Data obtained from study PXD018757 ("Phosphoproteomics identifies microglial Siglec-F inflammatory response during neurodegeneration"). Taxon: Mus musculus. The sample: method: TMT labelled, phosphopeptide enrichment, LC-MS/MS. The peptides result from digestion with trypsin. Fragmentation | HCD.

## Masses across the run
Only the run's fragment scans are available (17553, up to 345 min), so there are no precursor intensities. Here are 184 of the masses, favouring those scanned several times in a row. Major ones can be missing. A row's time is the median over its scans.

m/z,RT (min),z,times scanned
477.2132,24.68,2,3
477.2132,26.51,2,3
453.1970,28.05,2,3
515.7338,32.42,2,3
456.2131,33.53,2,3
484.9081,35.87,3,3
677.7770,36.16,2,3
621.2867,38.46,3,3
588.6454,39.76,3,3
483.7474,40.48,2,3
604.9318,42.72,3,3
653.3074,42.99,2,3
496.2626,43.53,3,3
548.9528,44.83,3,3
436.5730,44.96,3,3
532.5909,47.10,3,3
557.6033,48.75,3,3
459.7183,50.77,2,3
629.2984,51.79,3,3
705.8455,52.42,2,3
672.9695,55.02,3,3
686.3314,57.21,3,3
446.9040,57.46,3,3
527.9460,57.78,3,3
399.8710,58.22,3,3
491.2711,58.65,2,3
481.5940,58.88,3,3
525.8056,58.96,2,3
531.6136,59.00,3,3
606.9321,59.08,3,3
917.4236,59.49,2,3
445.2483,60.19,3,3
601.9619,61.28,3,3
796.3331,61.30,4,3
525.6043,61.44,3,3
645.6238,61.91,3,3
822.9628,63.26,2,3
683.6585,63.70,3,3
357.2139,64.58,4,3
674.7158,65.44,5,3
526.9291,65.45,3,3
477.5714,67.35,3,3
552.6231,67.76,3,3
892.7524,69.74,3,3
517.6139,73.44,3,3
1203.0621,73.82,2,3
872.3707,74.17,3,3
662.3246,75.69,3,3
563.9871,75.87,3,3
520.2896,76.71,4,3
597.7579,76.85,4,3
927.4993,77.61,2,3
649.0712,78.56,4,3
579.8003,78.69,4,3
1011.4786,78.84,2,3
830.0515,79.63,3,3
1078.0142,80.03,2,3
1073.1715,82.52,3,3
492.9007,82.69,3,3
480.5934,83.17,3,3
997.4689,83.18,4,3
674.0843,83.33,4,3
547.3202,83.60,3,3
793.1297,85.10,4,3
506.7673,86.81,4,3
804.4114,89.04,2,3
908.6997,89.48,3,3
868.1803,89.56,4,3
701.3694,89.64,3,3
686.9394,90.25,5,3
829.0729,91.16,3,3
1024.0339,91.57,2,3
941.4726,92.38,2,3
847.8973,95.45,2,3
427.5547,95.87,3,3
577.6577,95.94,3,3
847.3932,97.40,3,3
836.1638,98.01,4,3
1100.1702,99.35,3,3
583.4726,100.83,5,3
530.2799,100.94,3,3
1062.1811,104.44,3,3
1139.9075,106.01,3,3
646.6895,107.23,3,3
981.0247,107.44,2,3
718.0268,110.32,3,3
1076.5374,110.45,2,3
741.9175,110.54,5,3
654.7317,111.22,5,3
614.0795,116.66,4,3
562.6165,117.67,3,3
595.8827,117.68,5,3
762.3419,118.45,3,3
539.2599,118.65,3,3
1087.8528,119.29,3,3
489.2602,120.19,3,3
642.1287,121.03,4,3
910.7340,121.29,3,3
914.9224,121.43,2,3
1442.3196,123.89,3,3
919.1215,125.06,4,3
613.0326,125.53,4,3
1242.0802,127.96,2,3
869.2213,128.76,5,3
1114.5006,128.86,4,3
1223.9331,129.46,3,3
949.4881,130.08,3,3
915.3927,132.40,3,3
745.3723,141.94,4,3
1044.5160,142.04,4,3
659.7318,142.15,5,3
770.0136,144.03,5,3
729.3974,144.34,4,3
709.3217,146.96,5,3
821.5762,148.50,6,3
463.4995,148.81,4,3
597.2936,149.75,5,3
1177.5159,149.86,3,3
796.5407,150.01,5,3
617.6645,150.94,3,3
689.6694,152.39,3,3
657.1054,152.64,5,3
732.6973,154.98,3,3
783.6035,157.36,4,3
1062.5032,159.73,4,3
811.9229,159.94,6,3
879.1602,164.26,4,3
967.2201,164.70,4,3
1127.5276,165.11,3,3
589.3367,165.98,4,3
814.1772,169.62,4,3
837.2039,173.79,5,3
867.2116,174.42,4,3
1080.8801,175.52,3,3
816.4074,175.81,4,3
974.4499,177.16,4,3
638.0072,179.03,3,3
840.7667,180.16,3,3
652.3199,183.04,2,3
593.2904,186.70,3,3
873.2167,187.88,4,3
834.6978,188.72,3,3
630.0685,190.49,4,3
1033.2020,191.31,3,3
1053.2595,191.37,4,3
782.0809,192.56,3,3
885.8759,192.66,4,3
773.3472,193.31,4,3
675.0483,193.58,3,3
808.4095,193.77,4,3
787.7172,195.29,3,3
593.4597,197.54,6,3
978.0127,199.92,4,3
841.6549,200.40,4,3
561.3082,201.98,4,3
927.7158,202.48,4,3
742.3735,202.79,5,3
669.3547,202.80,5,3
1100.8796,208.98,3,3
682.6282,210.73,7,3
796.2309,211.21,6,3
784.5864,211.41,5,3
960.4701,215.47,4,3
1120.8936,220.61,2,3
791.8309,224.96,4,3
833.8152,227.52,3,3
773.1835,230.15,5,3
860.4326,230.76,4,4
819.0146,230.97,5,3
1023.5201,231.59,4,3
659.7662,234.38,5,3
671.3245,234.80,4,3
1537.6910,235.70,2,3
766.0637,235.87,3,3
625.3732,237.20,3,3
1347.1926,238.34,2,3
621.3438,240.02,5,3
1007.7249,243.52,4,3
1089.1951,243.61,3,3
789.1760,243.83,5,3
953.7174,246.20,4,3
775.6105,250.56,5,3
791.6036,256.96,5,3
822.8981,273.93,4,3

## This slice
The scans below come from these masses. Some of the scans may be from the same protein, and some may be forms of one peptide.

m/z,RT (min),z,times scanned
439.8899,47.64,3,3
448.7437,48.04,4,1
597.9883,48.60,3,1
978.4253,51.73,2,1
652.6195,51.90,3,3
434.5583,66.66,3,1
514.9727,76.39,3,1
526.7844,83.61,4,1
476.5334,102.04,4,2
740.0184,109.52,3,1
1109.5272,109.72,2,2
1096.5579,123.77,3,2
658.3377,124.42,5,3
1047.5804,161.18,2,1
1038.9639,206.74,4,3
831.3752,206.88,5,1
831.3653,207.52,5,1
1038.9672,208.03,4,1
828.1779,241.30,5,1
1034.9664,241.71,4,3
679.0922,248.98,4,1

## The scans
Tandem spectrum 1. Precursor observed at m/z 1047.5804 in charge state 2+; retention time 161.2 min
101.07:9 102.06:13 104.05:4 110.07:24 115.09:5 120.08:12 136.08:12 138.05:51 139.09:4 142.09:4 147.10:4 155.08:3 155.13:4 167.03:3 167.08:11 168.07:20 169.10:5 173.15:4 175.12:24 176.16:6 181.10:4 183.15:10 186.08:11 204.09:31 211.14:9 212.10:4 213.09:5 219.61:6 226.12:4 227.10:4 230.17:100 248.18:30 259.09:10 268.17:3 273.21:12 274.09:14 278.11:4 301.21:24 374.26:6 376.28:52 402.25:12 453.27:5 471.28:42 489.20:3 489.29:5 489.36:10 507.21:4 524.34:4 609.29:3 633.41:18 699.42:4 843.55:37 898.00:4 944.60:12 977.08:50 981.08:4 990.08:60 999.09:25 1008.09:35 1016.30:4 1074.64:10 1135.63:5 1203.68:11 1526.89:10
Proposed sequence: [+229.1629]-ATS[+79.9663]PLIEETPIGSIK[+229.1629] (favoured, 75%) / [+229.1629]-ATSPLIEET[+79.9663]PIGSIK[+229.1629] (outside chance, 25%)
These differ only in where the modification sits.
Assigned peaks for the first candidate:
376.28: y1
489.36: y2
633.41: y4
843.55: y6
944.60: y7
301.21: b1
402.25: b2
471.28: b3-H3PO4
273.21: a1
374.26: a2
268.17: PIG internal
102.06: imm E
230.17: cleaved tag

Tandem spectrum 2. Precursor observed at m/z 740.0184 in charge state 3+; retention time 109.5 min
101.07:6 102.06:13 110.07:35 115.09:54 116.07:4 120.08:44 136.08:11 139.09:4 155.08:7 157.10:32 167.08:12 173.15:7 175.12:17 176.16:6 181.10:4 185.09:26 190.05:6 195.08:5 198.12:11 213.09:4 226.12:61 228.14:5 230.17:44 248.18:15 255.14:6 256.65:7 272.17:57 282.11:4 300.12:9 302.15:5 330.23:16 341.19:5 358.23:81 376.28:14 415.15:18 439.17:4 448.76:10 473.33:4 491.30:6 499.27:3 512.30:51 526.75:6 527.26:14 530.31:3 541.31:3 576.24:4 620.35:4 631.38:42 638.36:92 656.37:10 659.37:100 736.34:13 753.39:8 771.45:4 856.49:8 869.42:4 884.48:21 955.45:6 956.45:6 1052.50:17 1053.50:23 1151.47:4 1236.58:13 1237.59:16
Proposed sequence: [+229.1629]-QPGFPQPSPSDDPSLS[+79.9663]PR (secure, 99%)
Assigned peaks:
175.12: y1
272.17: y2
439.17: y3
736.34: y6
358.23: b1
512.30: b3
659.37: b4
884.48: b6
255.14: y2-NH3
341.19: y3-H3PO4
541.31: y5-H3PO4
638.36: y6-H3PO4
753.39: y7-H3PO4
955.45: y9-H3PO4
1052.50: y10-H3PO4
526.75: y10-H3PO4(2+)
1236.58: y12-H3PO4
330.23: a1
631.38: a4
856.49: a6
155.08: PG internal
157.10: PS-CO internal
167.08: PS-H2O internal
185.09: PS internal
198.12: PQ-CO internal
213.09: DP internal
226.12: PQ internal
282.11: PSD-H2O internal
300.12: PSD internal
302.15: PGF internal
415.15: PSDD internal
527.26: PGFPQ internal
101.07: imm Q
120.08: imm F
230.17: cleaved tag
956.45: y9-H3PO4 M+1
1237.59: y12-H3PO4 M+1

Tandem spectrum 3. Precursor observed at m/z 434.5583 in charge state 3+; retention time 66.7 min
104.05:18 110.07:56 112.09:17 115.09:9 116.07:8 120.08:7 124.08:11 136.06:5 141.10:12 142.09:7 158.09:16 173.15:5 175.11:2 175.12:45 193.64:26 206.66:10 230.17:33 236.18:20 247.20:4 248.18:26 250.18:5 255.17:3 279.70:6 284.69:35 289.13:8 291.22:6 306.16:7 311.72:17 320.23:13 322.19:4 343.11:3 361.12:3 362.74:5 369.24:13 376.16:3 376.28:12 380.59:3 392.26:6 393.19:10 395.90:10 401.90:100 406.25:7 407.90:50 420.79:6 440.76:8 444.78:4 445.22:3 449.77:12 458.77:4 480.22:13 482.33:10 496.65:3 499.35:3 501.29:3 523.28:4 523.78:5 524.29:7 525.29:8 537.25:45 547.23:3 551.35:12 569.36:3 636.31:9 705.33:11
Proposed sequence: [+229.1629]-RLS[+79.9663]VGSSMR (secure, 99%)
Assigned peaks:
175.12: y1
306.16: y2
393.19: y3
480.22: y4
537.25: y5
636.31: y6
193.64: b1(2+)
499.35: b2
250.18: b2(2+)
158.09: y1-NH3
289.13: y2-NH3
376.16: y3-NH3
705.33: y7-H3PO4
482.33: b2-NH3
284.69: b3-H3PO4(2+)
362.74: b5-H3PO4(2+)
406.25: b6-H3PO4(2+)
449.77: b7-H3PO4(2+)
401.90: parent-H3PO4(3+)
104.05: imm M
112.09: imm R-NH3
230.17: cleaved tag

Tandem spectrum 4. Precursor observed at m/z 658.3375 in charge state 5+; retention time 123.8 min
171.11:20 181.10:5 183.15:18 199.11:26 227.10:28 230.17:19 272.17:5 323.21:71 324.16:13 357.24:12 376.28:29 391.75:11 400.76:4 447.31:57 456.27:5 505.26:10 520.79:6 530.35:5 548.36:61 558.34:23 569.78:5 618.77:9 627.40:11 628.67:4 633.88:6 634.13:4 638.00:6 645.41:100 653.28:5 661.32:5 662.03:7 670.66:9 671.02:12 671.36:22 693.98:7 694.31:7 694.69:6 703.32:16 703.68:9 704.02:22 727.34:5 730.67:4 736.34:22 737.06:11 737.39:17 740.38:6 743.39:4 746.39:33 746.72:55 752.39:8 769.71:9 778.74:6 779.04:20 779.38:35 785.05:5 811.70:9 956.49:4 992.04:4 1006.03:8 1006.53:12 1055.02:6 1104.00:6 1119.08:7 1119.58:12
Proposed sequence: [+229.1629]-K[+229.1629]GS[+79.9663]S[+79.9663]EESVDEDRGLVPEPLPTAK[+229.1629] (probable, 90%)
Assigned peaks:
376.28: y1
447.31: y2
548.36: y3
645.41: y4
323.21: y4(2+)
618.77: b6(2+)
703.32: b14(3+)
1104.00: b15(2+)
736.34: b15(3+)
811.70: b17(3+)
530.35: y3-H2O
627.40: y4-H2O
357.24: b3-H3PO4(2+)
505.26: b5-H3PO4(2+)
569.78: b6-H3PO4(2+)
653.28: b7-H2O(2+)
1055.02: b15-H3PO4(2+)
171.11: GL internal
181.10: PT-H2O internal
199.11: PT internal
227.10: PE internal
324.16: PEP internal
230.17: cleaved tag

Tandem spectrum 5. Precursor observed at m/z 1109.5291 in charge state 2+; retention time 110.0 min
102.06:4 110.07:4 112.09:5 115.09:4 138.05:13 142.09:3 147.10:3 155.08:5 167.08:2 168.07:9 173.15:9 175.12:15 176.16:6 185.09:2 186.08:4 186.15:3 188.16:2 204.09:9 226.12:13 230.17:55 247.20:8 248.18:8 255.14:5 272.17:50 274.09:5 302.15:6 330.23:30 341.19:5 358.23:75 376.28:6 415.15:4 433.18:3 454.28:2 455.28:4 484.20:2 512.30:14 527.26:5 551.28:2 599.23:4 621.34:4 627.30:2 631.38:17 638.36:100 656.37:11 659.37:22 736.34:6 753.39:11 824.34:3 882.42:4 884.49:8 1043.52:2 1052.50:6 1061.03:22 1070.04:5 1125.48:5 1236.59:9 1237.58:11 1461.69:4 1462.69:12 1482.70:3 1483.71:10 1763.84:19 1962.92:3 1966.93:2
The same neutral mass as scan 2, at another charge. Recurring here: that scan's b1, b3, b4, b6, y1, y2 and y6.
Proposed sequence: [+229.1629]-QPGFPQPSPSDDPSLS[+79.9663]PR (secure, 99%)
Assigned peaks:
175.12: y1
272.17: y2
736.34: y6
358.23: b1
455.28: b2
512.30: b3
659.37: b4
884.49: b6
1482.70: b12
255.14: y2-NH3
341.19: y3-H3PO4
454.28: y4-H3PO4
638.36: y6-H3PO4
753.39: y7-H3PO4
1052.50: y10-H3PO4
1236.59: y12-H3PO4
1461.69: y14-H3PO4
330.23: a1
631.38: a4
155.08: PG internal
167.08: PS-H2O internal
185.09: PS internal
226.12: PQ internal
302.15: PGF internal
415.15: PSDD internal
484.20: PSPSD internal
527.26: PGFPQ internal
599.23: PSPSDD internal
112.09: imm R-NH3
230.17: cleaved tag
1237.58: y12-H3PO4 M+1

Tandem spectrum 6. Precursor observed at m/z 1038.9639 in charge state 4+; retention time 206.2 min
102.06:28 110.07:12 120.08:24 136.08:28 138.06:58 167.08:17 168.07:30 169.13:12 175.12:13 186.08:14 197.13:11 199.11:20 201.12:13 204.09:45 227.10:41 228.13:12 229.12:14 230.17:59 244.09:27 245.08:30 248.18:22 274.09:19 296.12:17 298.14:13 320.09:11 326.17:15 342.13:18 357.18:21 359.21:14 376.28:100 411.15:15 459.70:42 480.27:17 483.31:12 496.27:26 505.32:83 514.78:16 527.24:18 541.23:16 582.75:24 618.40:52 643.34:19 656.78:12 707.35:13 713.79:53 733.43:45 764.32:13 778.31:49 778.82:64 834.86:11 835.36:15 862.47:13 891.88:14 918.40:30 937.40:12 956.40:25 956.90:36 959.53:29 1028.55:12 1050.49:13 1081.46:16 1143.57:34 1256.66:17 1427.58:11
Proposed sequence: [+229.1629]-EHFC[+57.0215]DYTEDELNEILNGM[+15.9949]DEVLDS[+79.9663]PEDLEK[+229.1629] (secure, 99%)
Assigned peaks:
376.28: y1
505.32: y2
618.40: y3
733.43: y4
862.47: y5
959.53: y6
480.27: y6(2+)
359.21: b1
496.27: b2
643.34: b3
918.40: b5
459.70: b5(2+)
1081.46: b6
541.23: b6(2+)
713.79: b9(2+)
778.31: b10(2+)
834.86: b11(2+)
891.88: b12(2+)
956.40: b13(2+)
1028.55: y7-H3PO4
514.78: y7-H3PO4(2+)
1143.57: y8-H3PO4
1256.66: y9-H3PO4
582.75: b7-H2O(2+)
199.11: PE-CO internal
201.12: EV-CO internal
227.10: PE internal
228.13: LN internal
229.12: EV internal
244.09: NE internal
245.08: ED internal
320.09: GM[+15.9949]D internal
342.13: PED internal
357.18: ELN internal
102.06: imm E
110.07: imm H
120.08: imm F
136.08: imm Y
230.17: cleaved tag
778.82: b10(2+) M+1
835.36: b11(2+) M+1
956.90: b13(2+) M+1

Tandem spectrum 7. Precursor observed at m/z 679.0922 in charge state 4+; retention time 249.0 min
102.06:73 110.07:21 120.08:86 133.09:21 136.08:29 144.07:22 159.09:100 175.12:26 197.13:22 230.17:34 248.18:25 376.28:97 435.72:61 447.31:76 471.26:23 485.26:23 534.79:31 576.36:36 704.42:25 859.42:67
Proposed sequence: [+229.1629]-ELEEEWVIVS[+79.9663]DEEIQEAK[+229.1629] (probable, 90%)
Assigned peaks:
376.28: y1
447.31: y2
576.36: y3
704.42: y4
859.42: b5
102.06: imm E
159.09: imm W
230.17: cleaved tag

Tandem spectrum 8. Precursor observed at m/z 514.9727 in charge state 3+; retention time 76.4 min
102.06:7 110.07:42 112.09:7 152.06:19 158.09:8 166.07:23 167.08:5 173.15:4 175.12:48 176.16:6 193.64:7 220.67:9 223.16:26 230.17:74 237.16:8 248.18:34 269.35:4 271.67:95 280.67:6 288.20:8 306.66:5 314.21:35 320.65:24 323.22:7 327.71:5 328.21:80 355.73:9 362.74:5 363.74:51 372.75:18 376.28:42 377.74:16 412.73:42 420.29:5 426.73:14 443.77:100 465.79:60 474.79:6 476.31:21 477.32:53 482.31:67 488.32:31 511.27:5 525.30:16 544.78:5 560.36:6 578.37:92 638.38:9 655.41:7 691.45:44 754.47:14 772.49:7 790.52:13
Proposed sequence: [+229.1629]-RSS[+79.9663]LVITTK[+229.1629] (probable, 85%) / [+229.1629]-RS[+79.9663]SLVITTK[+229.1629] (outside chance, 15%)
These differ only in where the modification sits.
Assigned peaks for the first candidate:
376.28: y1
477.32: y2
578.37: y3
691.45: y4
790.52: y5
193.64: b1(2+)
237.16: b2(2+)
320.65: b3(2+)
426.73: b5(2+)
560.36: y3-H2O
271.67: b3-H3PO4(2+)
655.41: b4-H3PO4
328.21: b4-H3PO4(2+)
754.47: b5-H3PO4
377.74: b5-H3PO4(2+)
482.31: parent-H3PO4(3+)
112.09: imm R-NH3
230.17: cleaved tag

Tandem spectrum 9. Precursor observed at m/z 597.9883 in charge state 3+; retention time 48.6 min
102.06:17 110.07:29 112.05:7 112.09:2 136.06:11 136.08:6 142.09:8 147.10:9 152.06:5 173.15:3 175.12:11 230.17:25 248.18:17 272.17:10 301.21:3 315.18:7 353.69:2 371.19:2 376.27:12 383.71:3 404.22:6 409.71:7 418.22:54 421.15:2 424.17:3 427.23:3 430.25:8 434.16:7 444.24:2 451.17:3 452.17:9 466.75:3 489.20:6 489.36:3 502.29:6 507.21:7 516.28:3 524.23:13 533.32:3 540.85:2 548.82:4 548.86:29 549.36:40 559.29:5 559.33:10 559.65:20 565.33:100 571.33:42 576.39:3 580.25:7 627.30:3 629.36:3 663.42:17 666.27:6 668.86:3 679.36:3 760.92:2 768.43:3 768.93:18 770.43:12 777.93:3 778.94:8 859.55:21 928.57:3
Proposed sequence: [+229.1629]-NERHS[+79.9663]PVSSLK[+229.1629] (secure, 99%)
Assigned peaks:
376.27: y1
489.36: y2
576.39: y3
663.42: y4
859.55: y6
629.36: b3
315.18: b3(2+)
383.71: b4(2+)
928.57: y7-H3PO4
533.32: y8-H3PO4(2+)
418.22: b5-H3PO4(2+)
466.75: b6-H3PO4(2+)
516.28: b7-H3PO4(2+)
565.33: parent-H3PO4(3+)
371.19: PVSS internal
102.06: imm E
110.07: imm H
112.09: imm R-NH3
230.17: cleaved tag

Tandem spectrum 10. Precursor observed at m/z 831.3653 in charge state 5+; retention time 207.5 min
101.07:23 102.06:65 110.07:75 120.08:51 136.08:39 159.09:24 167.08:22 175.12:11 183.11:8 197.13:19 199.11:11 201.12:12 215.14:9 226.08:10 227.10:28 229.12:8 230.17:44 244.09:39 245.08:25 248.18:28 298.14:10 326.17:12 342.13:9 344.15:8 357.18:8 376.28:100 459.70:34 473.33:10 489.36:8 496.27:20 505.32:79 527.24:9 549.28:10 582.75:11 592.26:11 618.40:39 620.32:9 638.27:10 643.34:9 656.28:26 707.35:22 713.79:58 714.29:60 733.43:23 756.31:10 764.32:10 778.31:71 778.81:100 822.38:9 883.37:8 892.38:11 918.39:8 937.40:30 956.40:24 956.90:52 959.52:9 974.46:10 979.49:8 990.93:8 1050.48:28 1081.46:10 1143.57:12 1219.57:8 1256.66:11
The same neutral mass as scan 6, at another charge. The peaks in common include that scan's b9(2+), b10(2+), b13(2+), y1, y2, y3, y4 and y6.
Proposed sequence: [+229.1629]-EHFC[+57.0215]DYTEDELNEILNGM[+15.9949]DEVLDS[+79.9663]PEDLEK[+229.1629] (probable, 90%)
Assigned peaks:
376.28: y1
505.32: y2
618.40: y3
733.43: y4
959.52: y6
496.27: b2
643.34: b3
459.70: b5(2+)
1081.46: b6
656.28: b8(2+)
713.79: b9(2+)
778.31: b10(2+)
956.40: b13(2+)
1143.57: y8-H3PO4
1256.66: y9-H3PO4
582.75: b7-H2O(2+)
883.37: b12-NH3(2+)
199.11: PE-CO internal
201.12: EV-CO internal
226.08: NE-H2O internal
227.10: PE internal
229.12: EV internal
244.09: NE internal
245.08: ED internal
342.13: PED internal
344.15: DEV internal
357.18: ELN internal
102.06: imm E
110.07: imm H
120.08: imm F
136.08: imm Y
230.17: cleaved tag
714.29: b9(2+) M+1
778.81: b10(2+) M+1
956.90: b13(2+) M+1

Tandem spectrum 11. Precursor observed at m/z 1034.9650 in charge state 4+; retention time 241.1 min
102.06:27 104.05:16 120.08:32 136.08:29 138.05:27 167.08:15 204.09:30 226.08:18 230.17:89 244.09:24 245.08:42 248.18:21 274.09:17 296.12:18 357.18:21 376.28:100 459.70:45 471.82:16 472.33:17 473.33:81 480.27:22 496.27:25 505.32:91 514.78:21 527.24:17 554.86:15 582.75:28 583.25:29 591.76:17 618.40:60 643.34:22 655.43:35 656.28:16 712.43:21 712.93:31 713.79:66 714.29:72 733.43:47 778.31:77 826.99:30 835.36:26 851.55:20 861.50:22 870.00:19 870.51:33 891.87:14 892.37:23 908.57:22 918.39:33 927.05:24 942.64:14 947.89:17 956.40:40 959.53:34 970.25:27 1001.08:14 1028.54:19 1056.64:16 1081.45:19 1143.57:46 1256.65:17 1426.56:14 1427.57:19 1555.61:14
Compared with scan 10, the neutral mass is about 15.96 Da lighter. Recurring here: that scan's b9(2+), b10(2+), b13(2+), y1, y2, y3, y4 and y6.
Proposed sequence: [+229.1629]-EHFC[+57.0215]DYTEDELNEILNGMDEVLDS[+79.9663]PEDLEK[+229.1629] (secure, 99%)
Assigned peaks:
376.28: y1
505.32: y2
618.40: y3
733.43: y4
959.53: y6
480.27: y6(2+)
496.27: b2
643.34: b3
918.39: b5
459.70: b5(2+)
1081.45: b6
591.76: b7(2+)
656.28: b8(2+)
1426.56: b9
713.79: b9(2+)
1555.61: b10
778.31: b10(2+)
891.87: b12(2+)
956.40: b13(2+)
1028.54: y7-H3PO4
514.78: y7-H3PO4(2+)
1143.57: y8-H3PO4
1256.65: y9-H3PO4
582.75: b7-H2O(2+)
947.89: b13-NH3(2+)
226.08: NE-H2O internal
244.09: NE internal
245.08: ED internal
357.18: ELN internal
102.06: imm E
104.05: imm M
120.08: imm F
136.08: imm Y
230.17: cleaved tag
583.25: b7-H2O(2+) M+1
714.29: b9(2+) M+1
892.37: b12(2+) M+1
1427.57: b9 M+1

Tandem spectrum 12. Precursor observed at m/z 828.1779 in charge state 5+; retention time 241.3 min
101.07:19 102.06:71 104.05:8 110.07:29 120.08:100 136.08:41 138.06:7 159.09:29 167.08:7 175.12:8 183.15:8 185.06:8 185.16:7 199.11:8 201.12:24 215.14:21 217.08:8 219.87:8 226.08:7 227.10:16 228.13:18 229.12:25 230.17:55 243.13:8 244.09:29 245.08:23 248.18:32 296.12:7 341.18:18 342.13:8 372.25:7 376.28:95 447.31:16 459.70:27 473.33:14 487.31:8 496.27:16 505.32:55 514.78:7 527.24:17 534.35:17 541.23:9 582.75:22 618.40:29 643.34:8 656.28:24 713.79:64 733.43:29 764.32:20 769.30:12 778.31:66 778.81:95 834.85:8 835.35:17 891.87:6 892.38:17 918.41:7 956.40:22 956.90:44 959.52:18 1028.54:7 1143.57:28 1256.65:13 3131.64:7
The same neutral mass as scan 11, in a different charge state and at about the same time. Recurring here: scan 11's b10(2+), b12(2+), b13(2+), y1, y2, y3, y4 and y6.
Proposed sequence: [+229.1629]-EHFC[+57.0215]DYTEDELNEILNGMDEVLDS[+79.9663]PEDLEK[+229.1629] (secure, 99%)
Assigned peaks:
376.28: y1
505.32: y2
618.40: y3
733.43: y4
959.52: y6
496.27: b2
643.34: b3
459.70: b5(2+)
541.23: b6(2+)
656.28: b8(2+)
713.79: b9(2+)
778.31: b10(2+)
834.85: b11(2+)
891.87: b12(2+)
956.40: b13(2+)
487.31: y2-H2O
1028.54: y7-H3PO4
514.78: y7-H3PO4(2+)
1143.57: y8-H3PO4
1256.65: y9-H3PO4
582.75: b7-H2O(2+)
199.11: PE-CO internal
201.12: EV-CO internal
215.14: EL-CO internal
217.08: ED-CO internal
226.08: NE-H2O internal
227.10: PE internal
228.13: LN internal
229.12: EV internal
243.13: EL internal
244.09: NE internal
245.08: ED internal
342.13: PED internal
102.06: imm E
104.05: imm M
110.07: imm H
120.08: imm F
136.08: imm Y
230.17: cleaved tag
778.81: b10(2+) M+1
956.90: b13(2+) M+1

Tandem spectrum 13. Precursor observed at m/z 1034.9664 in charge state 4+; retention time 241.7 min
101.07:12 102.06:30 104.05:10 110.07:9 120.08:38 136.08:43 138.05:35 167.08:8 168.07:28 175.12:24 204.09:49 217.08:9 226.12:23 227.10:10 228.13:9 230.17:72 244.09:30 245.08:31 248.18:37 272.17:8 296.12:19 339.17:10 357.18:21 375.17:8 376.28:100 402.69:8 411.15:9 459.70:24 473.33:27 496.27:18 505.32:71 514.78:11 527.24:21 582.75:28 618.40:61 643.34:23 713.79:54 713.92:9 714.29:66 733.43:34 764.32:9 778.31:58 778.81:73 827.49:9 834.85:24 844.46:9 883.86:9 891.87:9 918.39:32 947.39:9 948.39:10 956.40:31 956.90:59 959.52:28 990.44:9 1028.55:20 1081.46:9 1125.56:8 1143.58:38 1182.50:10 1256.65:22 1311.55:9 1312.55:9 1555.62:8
Same precursor as scan 11. Shared peaks include scan 11's b10(2+), b12(2+), b13(2+), y1, y2, y3, y4 and y6.
Proposed sequence: [+229.1629]-EHFC[+57.0215]DYTEDELNEILNGMDEVLDS[+79.9663]PEDLEK[+229.1629] (secure, 99%)
Assigned peaks:
376.28: y1
505.32: y2
618.40: y3
733.43: y4
959.52: y6
496.27: b2
643.34: b3
918.39: b5
459.70: b5(2+)
1081.46: b6
1182.50: b7
1311.55: b8
713.79: b9(2+)
1555.62: b10
778.31: b10(2+)
834.85: b11(2+)
891.87: b12(2+)
956.40: b13(2+)
844.46: y5-H2O
1028.55: y7-H3PO4
514.78: y7-H3PO4(2+)
1143.58: y8-H3PO4
1256.65: y9-H3PO4
582.75: b7-H2O(2+)
947.39: b13-H2O(2+)
217.08: ED-CO internal
227.10: PE internal
228.13: LN internal
244.09: NE internal
245.08: ED internal
339.17: ELN-H2O internal
357.18: ELN internal
102.06: imm E
104.05: imm M
110.07: imm H
120.08: imm F
136.08: imm Y
230.17: cleaved tag
714.29: b9(2+) M+1
778.81: b10(2+) M+1
956.90: b13(2+) M+1
1312.55: b8 M+1

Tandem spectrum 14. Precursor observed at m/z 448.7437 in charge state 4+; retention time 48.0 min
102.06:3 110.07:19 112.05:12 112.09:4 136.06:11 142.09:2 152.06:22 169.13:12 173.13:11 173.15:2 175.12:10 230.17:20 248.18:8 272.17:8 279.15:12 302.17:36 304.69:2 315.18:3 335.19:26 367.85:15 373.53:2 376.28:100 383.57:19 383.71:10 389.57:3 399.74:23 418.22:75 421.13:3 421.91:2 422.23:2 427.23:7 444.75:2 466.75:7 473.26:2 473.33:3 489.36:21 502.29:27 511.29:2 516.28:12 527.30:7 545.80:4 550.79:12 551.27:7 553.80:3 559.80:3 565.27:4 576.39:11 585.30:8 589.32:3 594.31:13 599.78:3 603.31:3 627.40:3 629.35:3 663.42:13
Same neutral mass as scan 9, at another charge. Shared peaks include scan 9's b3, b3(2+), b4(2+), y1, y2, y3 and y4.
Proposed sequence: [+229.1629]-NERHS[+79.9663]PVSSLK[+229.1629] (secure, 99%)
Assigned peaks:
376.28: y1
489.36: y2
576.39: y3
663.42: y4
473.26: b2
629.35: b3
315.18: b3(2+)
383.71: b4(2+)
565.27: b7(2+)
418.22: b5-H3PO4(2+)
466.75: b6-H3PO4(2+)
516.28: b7-H3PO4(2+)
559.80: b8-H3PO4(2+)
599.78: b8-H2O(2+)
603.31: b9-H3PO4(2+)
102.06: imm E
110.07: imm H
112.09: imm R-NH3
230.17: cleaved tag

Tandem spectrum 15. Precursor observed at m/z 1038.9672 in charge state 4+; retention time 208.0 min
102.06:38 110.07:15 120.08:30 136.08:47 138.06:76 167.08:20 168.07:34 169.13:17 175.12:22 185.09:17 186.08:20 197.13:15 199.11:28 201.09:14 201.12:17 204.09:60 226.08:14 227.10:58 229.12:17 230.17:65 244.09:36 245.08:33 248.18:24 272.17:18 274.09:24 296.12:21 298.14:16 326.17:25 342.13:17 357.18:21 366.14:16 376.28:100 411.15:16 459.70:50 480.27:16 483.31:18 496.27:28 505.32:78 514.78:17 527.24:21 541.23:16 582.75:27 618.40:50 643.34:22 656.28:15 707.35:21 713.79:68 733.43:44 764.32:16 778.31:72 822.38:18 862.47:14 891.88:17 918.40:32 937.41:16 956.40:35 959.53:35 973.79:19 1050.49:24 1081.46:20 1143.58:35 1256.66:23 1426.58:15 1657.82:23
The same precursor as scan 6, but 2 min later. The peaks in common include scan 6's b13(2+), y1, y2, y3, y4, y5, y6 and y6(2+).
Proposed sequence: [+229.1629]-EHFC[+57.0215]DYTEDELNEILNGM[+15.9949]DEVLDS[+79.9663]PEDLEK[+229.1629] (secure, 99%)
Assigned peaks:
376.28: y1
505.32: y2
618.40: y3
733.43: y4
862.47: y5
959.53: y6
480.27: y6(2+)
496.27: b2
643.34: b3
918.40: b5
459.70: b5(2+)
1081.46: b6
541.23: b6(2+)
656.28: b8(2+)
1426.58: b9
713.79: b9(2+)
778.31: b10(2+)
891.88: b12(2+)
956.40: b13(2+)
514.78: y7-H3PO4(2+)
1143.58: y8-H3PO4
1256.66: y9-H3PO4
582.75: b7-H2O(2+)
199.11: PE-CO internal
201.12: EV-CO internal
226.08: NE-H2O internal
227.10: PE internal
229.12: EV internal
244.09: NE internal
245.08: ED internal
342.13: PED internal
357.18: ELN internal
102.06: imm E
110.07: imm H
120.08: imm F
136.08: imm Y
230.17: cleaved tag

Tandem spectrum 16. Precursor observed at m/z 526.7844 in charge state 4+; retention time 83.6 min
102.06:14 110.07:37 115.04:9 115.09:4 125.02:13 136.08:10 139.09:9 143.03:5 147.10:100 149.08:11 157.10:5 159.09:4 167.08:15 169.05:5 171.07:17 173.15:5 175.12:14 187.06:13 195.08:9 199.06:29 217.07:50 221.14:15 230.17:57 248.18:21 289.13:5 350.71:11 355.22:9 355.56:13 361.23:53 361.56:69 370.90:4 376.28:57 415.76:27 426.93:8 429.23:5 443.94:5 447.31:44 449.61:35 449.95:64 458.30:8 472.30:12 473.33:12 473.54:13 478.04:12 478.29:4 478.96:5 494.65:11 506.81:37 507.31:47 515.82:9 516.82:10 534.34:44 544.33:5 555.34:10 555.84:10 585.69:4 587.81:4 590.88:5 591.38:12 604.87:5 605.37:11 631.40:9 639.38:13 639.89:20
Proposed sequence: [+229.1629]-NEK[+229.1629]LS[+79.9663]PVS[+79.9663]PSAK[+229.1629] (secure, 99%)
Assigned peaks:
376.28: y1
447.31: y2
534.34: y3
631.40: y4
415.76: b3(2+)
472.30: b4(2+)
350.71: y5-H3PO4(2+)
506.81: b5-H3PO4(2+)
555.34: b6-H3PO4(2+)
604.87: b7-H3PO4(2+)
102.06: imm E
230.17: cleaved tag
555.84: b6-H3PO4(2+) M+1

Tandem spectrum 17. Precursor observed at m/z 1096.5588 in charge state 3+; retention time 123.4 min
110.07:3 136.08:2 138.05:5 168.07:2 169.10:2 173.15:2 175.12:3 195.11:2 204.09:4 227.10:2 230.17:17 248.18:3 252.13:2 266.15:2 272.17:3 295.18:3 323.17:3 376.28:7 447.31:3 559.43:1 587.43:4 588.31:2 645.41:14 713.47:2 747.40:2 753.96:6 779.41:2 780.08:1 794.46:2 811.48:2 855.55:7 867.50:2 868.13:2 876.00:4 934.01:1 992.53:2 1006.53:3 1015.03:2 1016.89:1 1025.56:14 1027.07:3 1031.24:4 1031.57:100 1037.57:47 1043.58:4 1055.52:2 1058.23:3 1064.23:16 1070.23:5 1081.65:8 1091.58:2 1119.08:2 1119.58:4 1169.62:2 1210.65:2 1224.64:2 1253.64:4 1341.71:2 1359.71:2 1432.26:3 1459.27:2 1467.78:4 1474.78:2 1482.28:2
Proposed sequence: [+229.1629]-K[+229.1629]GS[+79.9663]S[+79.9663]EESVDEDRGLVPEPLPTAK[+229.1629] (outside chance, 35%) / [+229.1629]-K[+229.1629]GS[+79.9663]SEES[+79.9663]VDEDRGLVPEPLPTAK[+229.1629] (outside chance, 35%) / [+229.1629]-K[+229.1629]GSS[+79.9663]EES[+79.9663]VDEDRGLVPEPLPTAK[+229.1629] (outside chance, 20%)
These differ only in where the modification sits.
Assigned peaks for the first candidate:
376.28: y1
447.31: y2
645.41: y4
855.55: y6
1081.65: y8
753.96: y12(2+)
811.48: y13(2+)
876.00: y14(2+)
587.43: b1
713.47: b3-H3PO4
559.43: a1
230.17: cleaved tag

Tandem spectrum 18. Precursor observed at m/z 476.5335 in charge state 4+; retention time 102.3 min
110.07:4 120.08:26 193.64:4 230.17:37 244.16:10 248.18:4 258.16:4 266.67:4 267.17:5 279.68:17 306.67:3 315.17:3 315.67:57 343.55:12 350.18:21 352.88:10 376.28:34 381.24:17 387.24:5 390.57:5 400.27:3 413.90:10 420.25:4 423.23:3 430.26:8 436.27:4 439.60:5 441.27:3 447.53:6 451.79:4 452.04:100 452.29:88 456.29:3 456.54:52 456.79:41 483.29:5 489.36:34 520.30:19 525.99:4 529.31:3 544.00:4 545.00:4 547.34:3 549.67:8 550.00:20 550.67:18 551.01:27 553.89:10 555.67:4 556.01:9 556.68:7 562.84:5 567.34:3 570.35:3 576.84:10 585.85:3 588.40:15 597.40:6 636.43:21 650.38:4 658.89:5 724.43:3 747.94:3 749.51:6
Proposed sequence: [+229.1629]-REDS[+79.9663]K[+229.1629]LFLK[+229.1629] (secure, 99%)
Assigned peaks:
376.28: y1
489.36: y2
636.43: y3
749.51: y4
553.89: y5(2+)
193.64: b1(2+)
258.16: b2(2+)
315.67: b3(2+)
423.23: b6(3+)
588.40: y6-H3PO4(2+)
306.67: b3-H2O(2+)
350.18: b4-H3PO4(2+)
658.89: b7-H3PO4(2+)
452.04: parent-H3PO4(4+)
120.08: imm F
230.17: cleaved tag
452.29: parent-H3PO4(4+) M+1

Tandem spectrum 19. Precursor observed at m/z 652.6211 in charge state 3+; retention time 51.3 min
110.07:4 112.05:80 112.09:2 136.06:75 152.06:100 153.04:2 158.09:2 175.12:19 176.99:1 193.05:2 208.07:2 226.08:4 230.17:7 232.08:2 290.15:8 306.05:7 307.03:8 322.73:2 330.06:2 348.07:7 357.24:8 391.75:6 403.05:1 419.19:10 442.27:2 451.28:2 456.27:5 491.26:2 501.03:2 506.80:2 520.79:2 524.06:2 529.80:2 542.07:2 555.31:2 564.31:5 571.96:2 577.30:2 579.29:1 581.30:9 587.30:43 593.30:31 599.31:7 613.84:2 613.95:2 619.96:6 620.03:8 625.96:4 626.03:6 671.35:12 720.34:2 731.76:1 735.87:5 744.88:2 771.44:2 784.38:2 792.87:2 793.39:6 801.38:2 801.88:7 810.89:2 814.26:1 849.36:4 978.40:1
Proposed sequence: [+229.1629]-K[+229.1629]GS[+79.9663]S[+79.9663]EESVDEDR (favoured, 80%) / [+229.1629]-K[+229.1629]GS[+79.9663]SEES[+79.9663]VDEDR (outside chance, 10%)
These differ only in where the modification sits.
Assigned peaks for the first candidate:
175.12: y1
290.15: y2
419.19: y3
849.36: y7
978.40: y8
322.73: b2(2+)
158.09: y1-NH3
357.24: b3-H3PO4(2+)
720.34: b9-H3PO4(2+)
619.96: parent-H3PO4(3+)
112.09: imm R-NH3
230.17: cleaved tag

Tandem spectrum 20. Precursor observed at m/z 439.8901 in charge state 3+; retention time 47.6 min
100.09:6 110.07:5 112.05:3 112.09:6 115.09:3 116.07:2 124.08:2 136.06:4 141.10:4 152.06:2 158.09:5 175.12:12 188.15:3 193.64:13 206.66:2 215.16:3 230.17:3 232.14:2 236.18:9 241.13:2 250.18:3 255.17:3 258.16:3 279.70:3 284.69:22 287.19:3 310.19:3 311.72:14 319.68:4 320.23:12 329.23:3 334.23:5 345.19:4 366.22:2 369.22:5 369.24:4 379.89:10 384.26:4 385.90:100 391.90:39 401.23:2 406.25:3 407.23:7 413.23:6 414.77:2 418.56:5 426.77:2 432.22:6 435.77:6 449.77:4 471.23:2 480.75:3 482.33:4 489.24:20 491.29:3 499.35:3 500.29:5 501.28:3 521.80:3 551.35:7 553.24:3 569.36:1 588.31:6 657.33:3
Relative to scan 3, the neutral mass is about 16.00 Da heavier. Shared peaks include scan 3's b1(2+), b2, b2(2+) and y1. Moved by the same mass: that scan's y5 to 553.24.
Proposed sequence: [+229.1629]-RLS[+79.9663]VGSSM[+15.9949]R (secure, 98%)
Assigned peaks:
175.12: y1
553.24: y5
193.64: b1(2+)
499.35: b2
250.18: b2(2+)
158.09: y1-NH3
258.16: y2-CH4SO
345.19: y3-CH4SO
432.22: y4-CH4SO
489.24: y5-CH4SO
588.31: y6-CH4SO
482.33: b2-NH3
284.69: b3-H3PO4(2+)
334.23: b4-H3PO4(2+)
406.25: b6-H3PO4(2+)
449.77: b7-H3PO4(2+)
407.23: parent-H3PO4(3+)
418.56: parent-CH4SO(3+)
112.09: imm R-NH3
230.17: cleaved tag

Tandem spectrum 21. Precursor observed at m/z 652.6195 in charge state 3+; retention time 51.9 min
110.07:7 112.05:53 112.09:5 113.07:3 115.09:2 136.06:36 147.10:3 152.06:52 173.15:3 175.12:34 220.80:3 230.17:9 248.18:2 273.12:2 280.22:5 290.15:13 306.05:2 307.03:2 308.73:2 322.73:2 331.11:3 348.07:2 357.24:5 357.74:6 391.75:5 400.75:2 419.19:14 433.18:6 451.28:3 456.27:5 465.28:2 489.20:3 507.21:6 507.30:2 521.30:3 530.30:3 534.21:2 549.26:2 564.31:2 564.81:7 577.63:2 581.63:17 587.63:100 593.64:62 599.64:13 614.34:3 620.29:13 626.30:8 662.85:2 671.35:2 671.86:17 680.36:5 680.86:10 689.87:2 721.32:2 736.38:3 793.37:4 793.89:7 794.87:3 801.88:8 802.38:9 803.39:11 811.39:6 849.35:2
Proposed sequence: [+229.1629]-K[+229.1629]GS[+79.9663]SEES[+79.9663]VDEDR (favoured, 75%) / [+229.1629]-K[+229.1629]GSS[+79.9663]EES[+79.9663]VDEDR (outside chance, 10%)
These differ only in where the modification sits.
Assigned peaks for the first candidate:
175.12: y1
290.15: y2
419.19: y3
534.21: y4
322.73: b2(2+)
273.12: y2-NH3
357.24: b3-H3PO4(2+)
400.75: b4-H3PO4(2+)
465.28: b5-H3PO4(2+)
112.09: imm R-NH3
230.17: cleaved tag

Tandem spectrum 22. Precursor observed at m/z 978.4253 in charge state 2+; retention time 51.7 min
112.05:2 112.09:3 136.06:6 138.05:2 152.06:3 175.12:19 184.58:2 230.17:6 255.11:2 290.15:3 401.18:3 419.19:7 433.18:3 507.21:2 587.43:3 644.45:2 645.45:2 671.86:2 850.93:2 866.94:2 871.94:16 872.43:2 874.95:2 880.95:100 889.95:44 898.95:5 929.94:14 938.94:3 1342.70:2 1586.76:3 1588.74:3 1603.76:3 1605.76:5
Proposed sequence: [+229.1629]-K[+229.1629]GS[+79.9663]SEES[+79.9663]VDEDR (outside chance, 30%) / [+229.1629]-K[+229.1629]GSS[+79.9663]EES[+79.9663]VDEDR (outside chance, 30%) / [+229.1629]-K[+229.1629]GS[+79.9663]S[+79.9663]EESVDEDR (outside chance, 25%)
These differ only in where the modification sits.
Assigned peaks for the first candidate:
175.12: y1
290.15: y2
419.19: y3
587.43: b1
644.45: b2
401.18: y3-H2O
112.09: imm R-NH3
230.17: cleaved tag

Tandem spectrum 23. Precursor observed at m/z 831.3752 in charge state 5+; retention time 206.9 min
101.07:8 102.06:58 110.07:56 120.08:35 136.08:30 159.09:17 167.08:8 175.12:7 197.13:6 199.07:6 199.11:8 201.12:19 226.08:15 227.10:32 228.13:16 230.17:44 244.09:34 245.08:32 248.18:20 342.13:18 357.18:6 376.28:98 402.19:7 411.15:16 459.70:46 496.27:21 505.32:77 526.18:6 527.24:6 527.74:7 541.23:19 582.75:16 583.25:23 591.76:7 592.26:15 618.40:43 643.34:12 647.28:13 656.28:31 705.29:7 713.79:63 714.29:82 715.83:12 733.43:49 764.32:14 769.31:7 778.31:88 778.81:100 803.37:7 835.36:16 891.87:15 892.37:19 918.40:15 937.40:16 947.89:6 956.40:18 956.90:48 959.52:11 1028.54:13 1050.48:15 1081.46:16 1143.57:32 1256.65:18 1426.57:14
Same neutral mass as scan 15, at another charge. Recurring here: scan 15's b10(2+), b12(2+), b13(2+), y1, y2, y3, y4 and y6.
Proposed sequence: [+229.1629]-EHFC[+57.0215]DYTEDELNEILNGM[+15.9949]DEVLDS[+79.9663]PEDLEK[+229.1629] (secure, 99%)
Assigned peaks:
376.28: y1
505.32: y2
618.40: y3
733.43: y4
959.52: y6
496.27: b2
643.34: b3
803.37: b4
402.19: b4(2+)
918.40: b5
459.70: b5(2+)
1081.46: b6
541.23: b6(2+)
591.76: b7(2+)
656.28: b8(2+)
1426.57: b9
713.79: b9(2+)
778.31: b10(2+)
891.87: b12(2+)
956.40: b13(2+)
1028.54: y7-H3PO4
1143.57: y8-H3PO4
1256.65: y9-H3PO4
582.75: b7-H2O(2+)
647.28: b8-H2O(2+)
769.31: b10-H2O(2+)
947.89: b13-NH3(2+)
199.11: PE-CO internal
226.08: NE-H2O internal
227.10: PE internal
228.13: LN internal
244.09: NE internal
245.08: ED internal
342.13: PED internal
357.18: ELN internal
102.06: imm E
110.07: imm H
120.08: imm F
136.08: imm Y
230.17: cleaved tag
583.25: b7-H2O(2+) M+1
714.29: b9(2+) M+1
778.81: b10(2+) M+1
892.37: b12(2+) M+1

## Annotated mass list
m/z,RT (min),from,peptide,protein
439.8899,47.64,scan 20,[+229.1629]-RLS[+79.9663]VGSSM[+15.9949]R,Slc43a2
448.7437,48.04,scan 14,[+229.1629]-NERHS[+79.9663]PVSSLK[+229.1629],Ank2
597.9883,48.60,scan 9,[+229.1629]-NERHS[+79.9663]PVSSLK[+229.1629],Ank2
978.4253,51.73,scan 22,[+229.1629]-K[+229.1629]GS[+79.9663]SEES[+79.9663]VDEDR (site uncertain),Ank2
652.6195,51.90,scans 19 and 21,[+229.1629]-K[+229.1629]GS[+79.9663]S[+79.9663]EESVDEDR (site uncertain),Ank2
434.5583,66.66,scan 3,[+229.1629]-RLS[+79.9663]VGSSMR,Slc43a2
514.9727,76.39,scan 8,[+229.1629]-RSS[+79.9663]LVITTK[+229.1629] (site uncertain),Kcnab2 (or a close relative)
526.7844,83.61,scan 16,[+229.1629]-NEK[+229.1629]LS[+79.9663]PVS[+79.9663]PSAK[+229.1629],Ank2
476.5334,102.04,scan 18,[+229.1629]-REDS[+79.9663]K[+229.1629]LFLK[+229.1629],Slc43a2
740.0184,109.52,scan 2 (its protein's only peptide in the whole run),[+229.1629]-QPGFPQPSPSDDPSLS[+79.9663]PR,Ppp1r14a (rests on one peptide)
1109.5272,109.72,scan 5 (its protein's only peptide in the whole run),[+229.1629]-QPGFPQPSPSDDPSLS[+79.9663]PR,Ppp1r14a (rests on one peptide)
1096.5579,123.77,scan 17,[+229.1629]-K[+229.1629]GS[+79.9663]S[+79.9663]EESVDEDRGLVPEPLPTAK[+229.1629] (site uncertain),Ank2
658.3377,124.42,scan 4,[+229.1629]-K[+229.1629]GS[+79.9663]S[+79.9663]EESVDEDRGLVPEPLPTAK[+229.1629],Ank2
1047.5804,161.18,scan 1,[+229.1629]-ATS[+79.9663]PLIEETPIGSIK[+229.1629] (site uncertain),Ank2
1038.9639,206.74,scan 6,[+229.1629]-EHFC[+57.0215]DYTEDELNEILNGM[+15.9949]DEVLDS[+79.9663]PEDLEK[+229.1629],Ank2
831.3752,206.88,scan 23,[+229.1629]-EHFC[+57.0215]DYTEDELNEILNGM[+15.9949]DEVLDS[+79.9663]PEDLEK[+229.1629],Ank2
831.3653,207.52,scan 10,[+229.1629]-EHFC[+57.0215]DYTEDELNEILNGM[+15.9949]DEVLDS[+79.9663]PEDLEK[+229.1629],Ank2
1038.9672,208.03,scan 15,[+229.1629]-EHFC[+57.0215]DYTEDELNEILNGM[+15.9949]DEVLDS[+79.9663]PEDLEK[+229.1629],Ank2
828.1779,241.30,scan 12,[+229.1629]-EHFC[+57.0215]DYTEDELNEILNGMDEVLDS[+79.9663]PEDLEK[+229.1629],Ank2
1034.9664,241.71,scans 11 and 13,[+229.1629]-EHFC[+57.0215]DYTEDELNEILNGMDEVLDS[+79.9663]PEDLEK[+229.1629],Ank2
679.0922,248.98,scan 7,[+229.1629]-ELEEEWVIVS[+79.9663]DEEIQEAK[+229.1629],Ank2

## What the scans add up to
- Scans 1, 4, 6, 7, 9, 10, 11, 12, 13, 14, 15, 16, 17, 19, 21, 22 and 23: 7 peptides of Ankyrin-2 (Ank2, Q8C8R3). These scans cover residues 1074-1103, 1553-1570, 1697-1734, 1812-1823 and 1847-1857 of its 3898 residues.
- Scans 3, 18 and 20: 2 peptides of Large neutral amino acids transporter small subunit 4 (Slc43a2, Q8CGA3). These scans cover residues 272-280 and 549-557 of its 568 residues.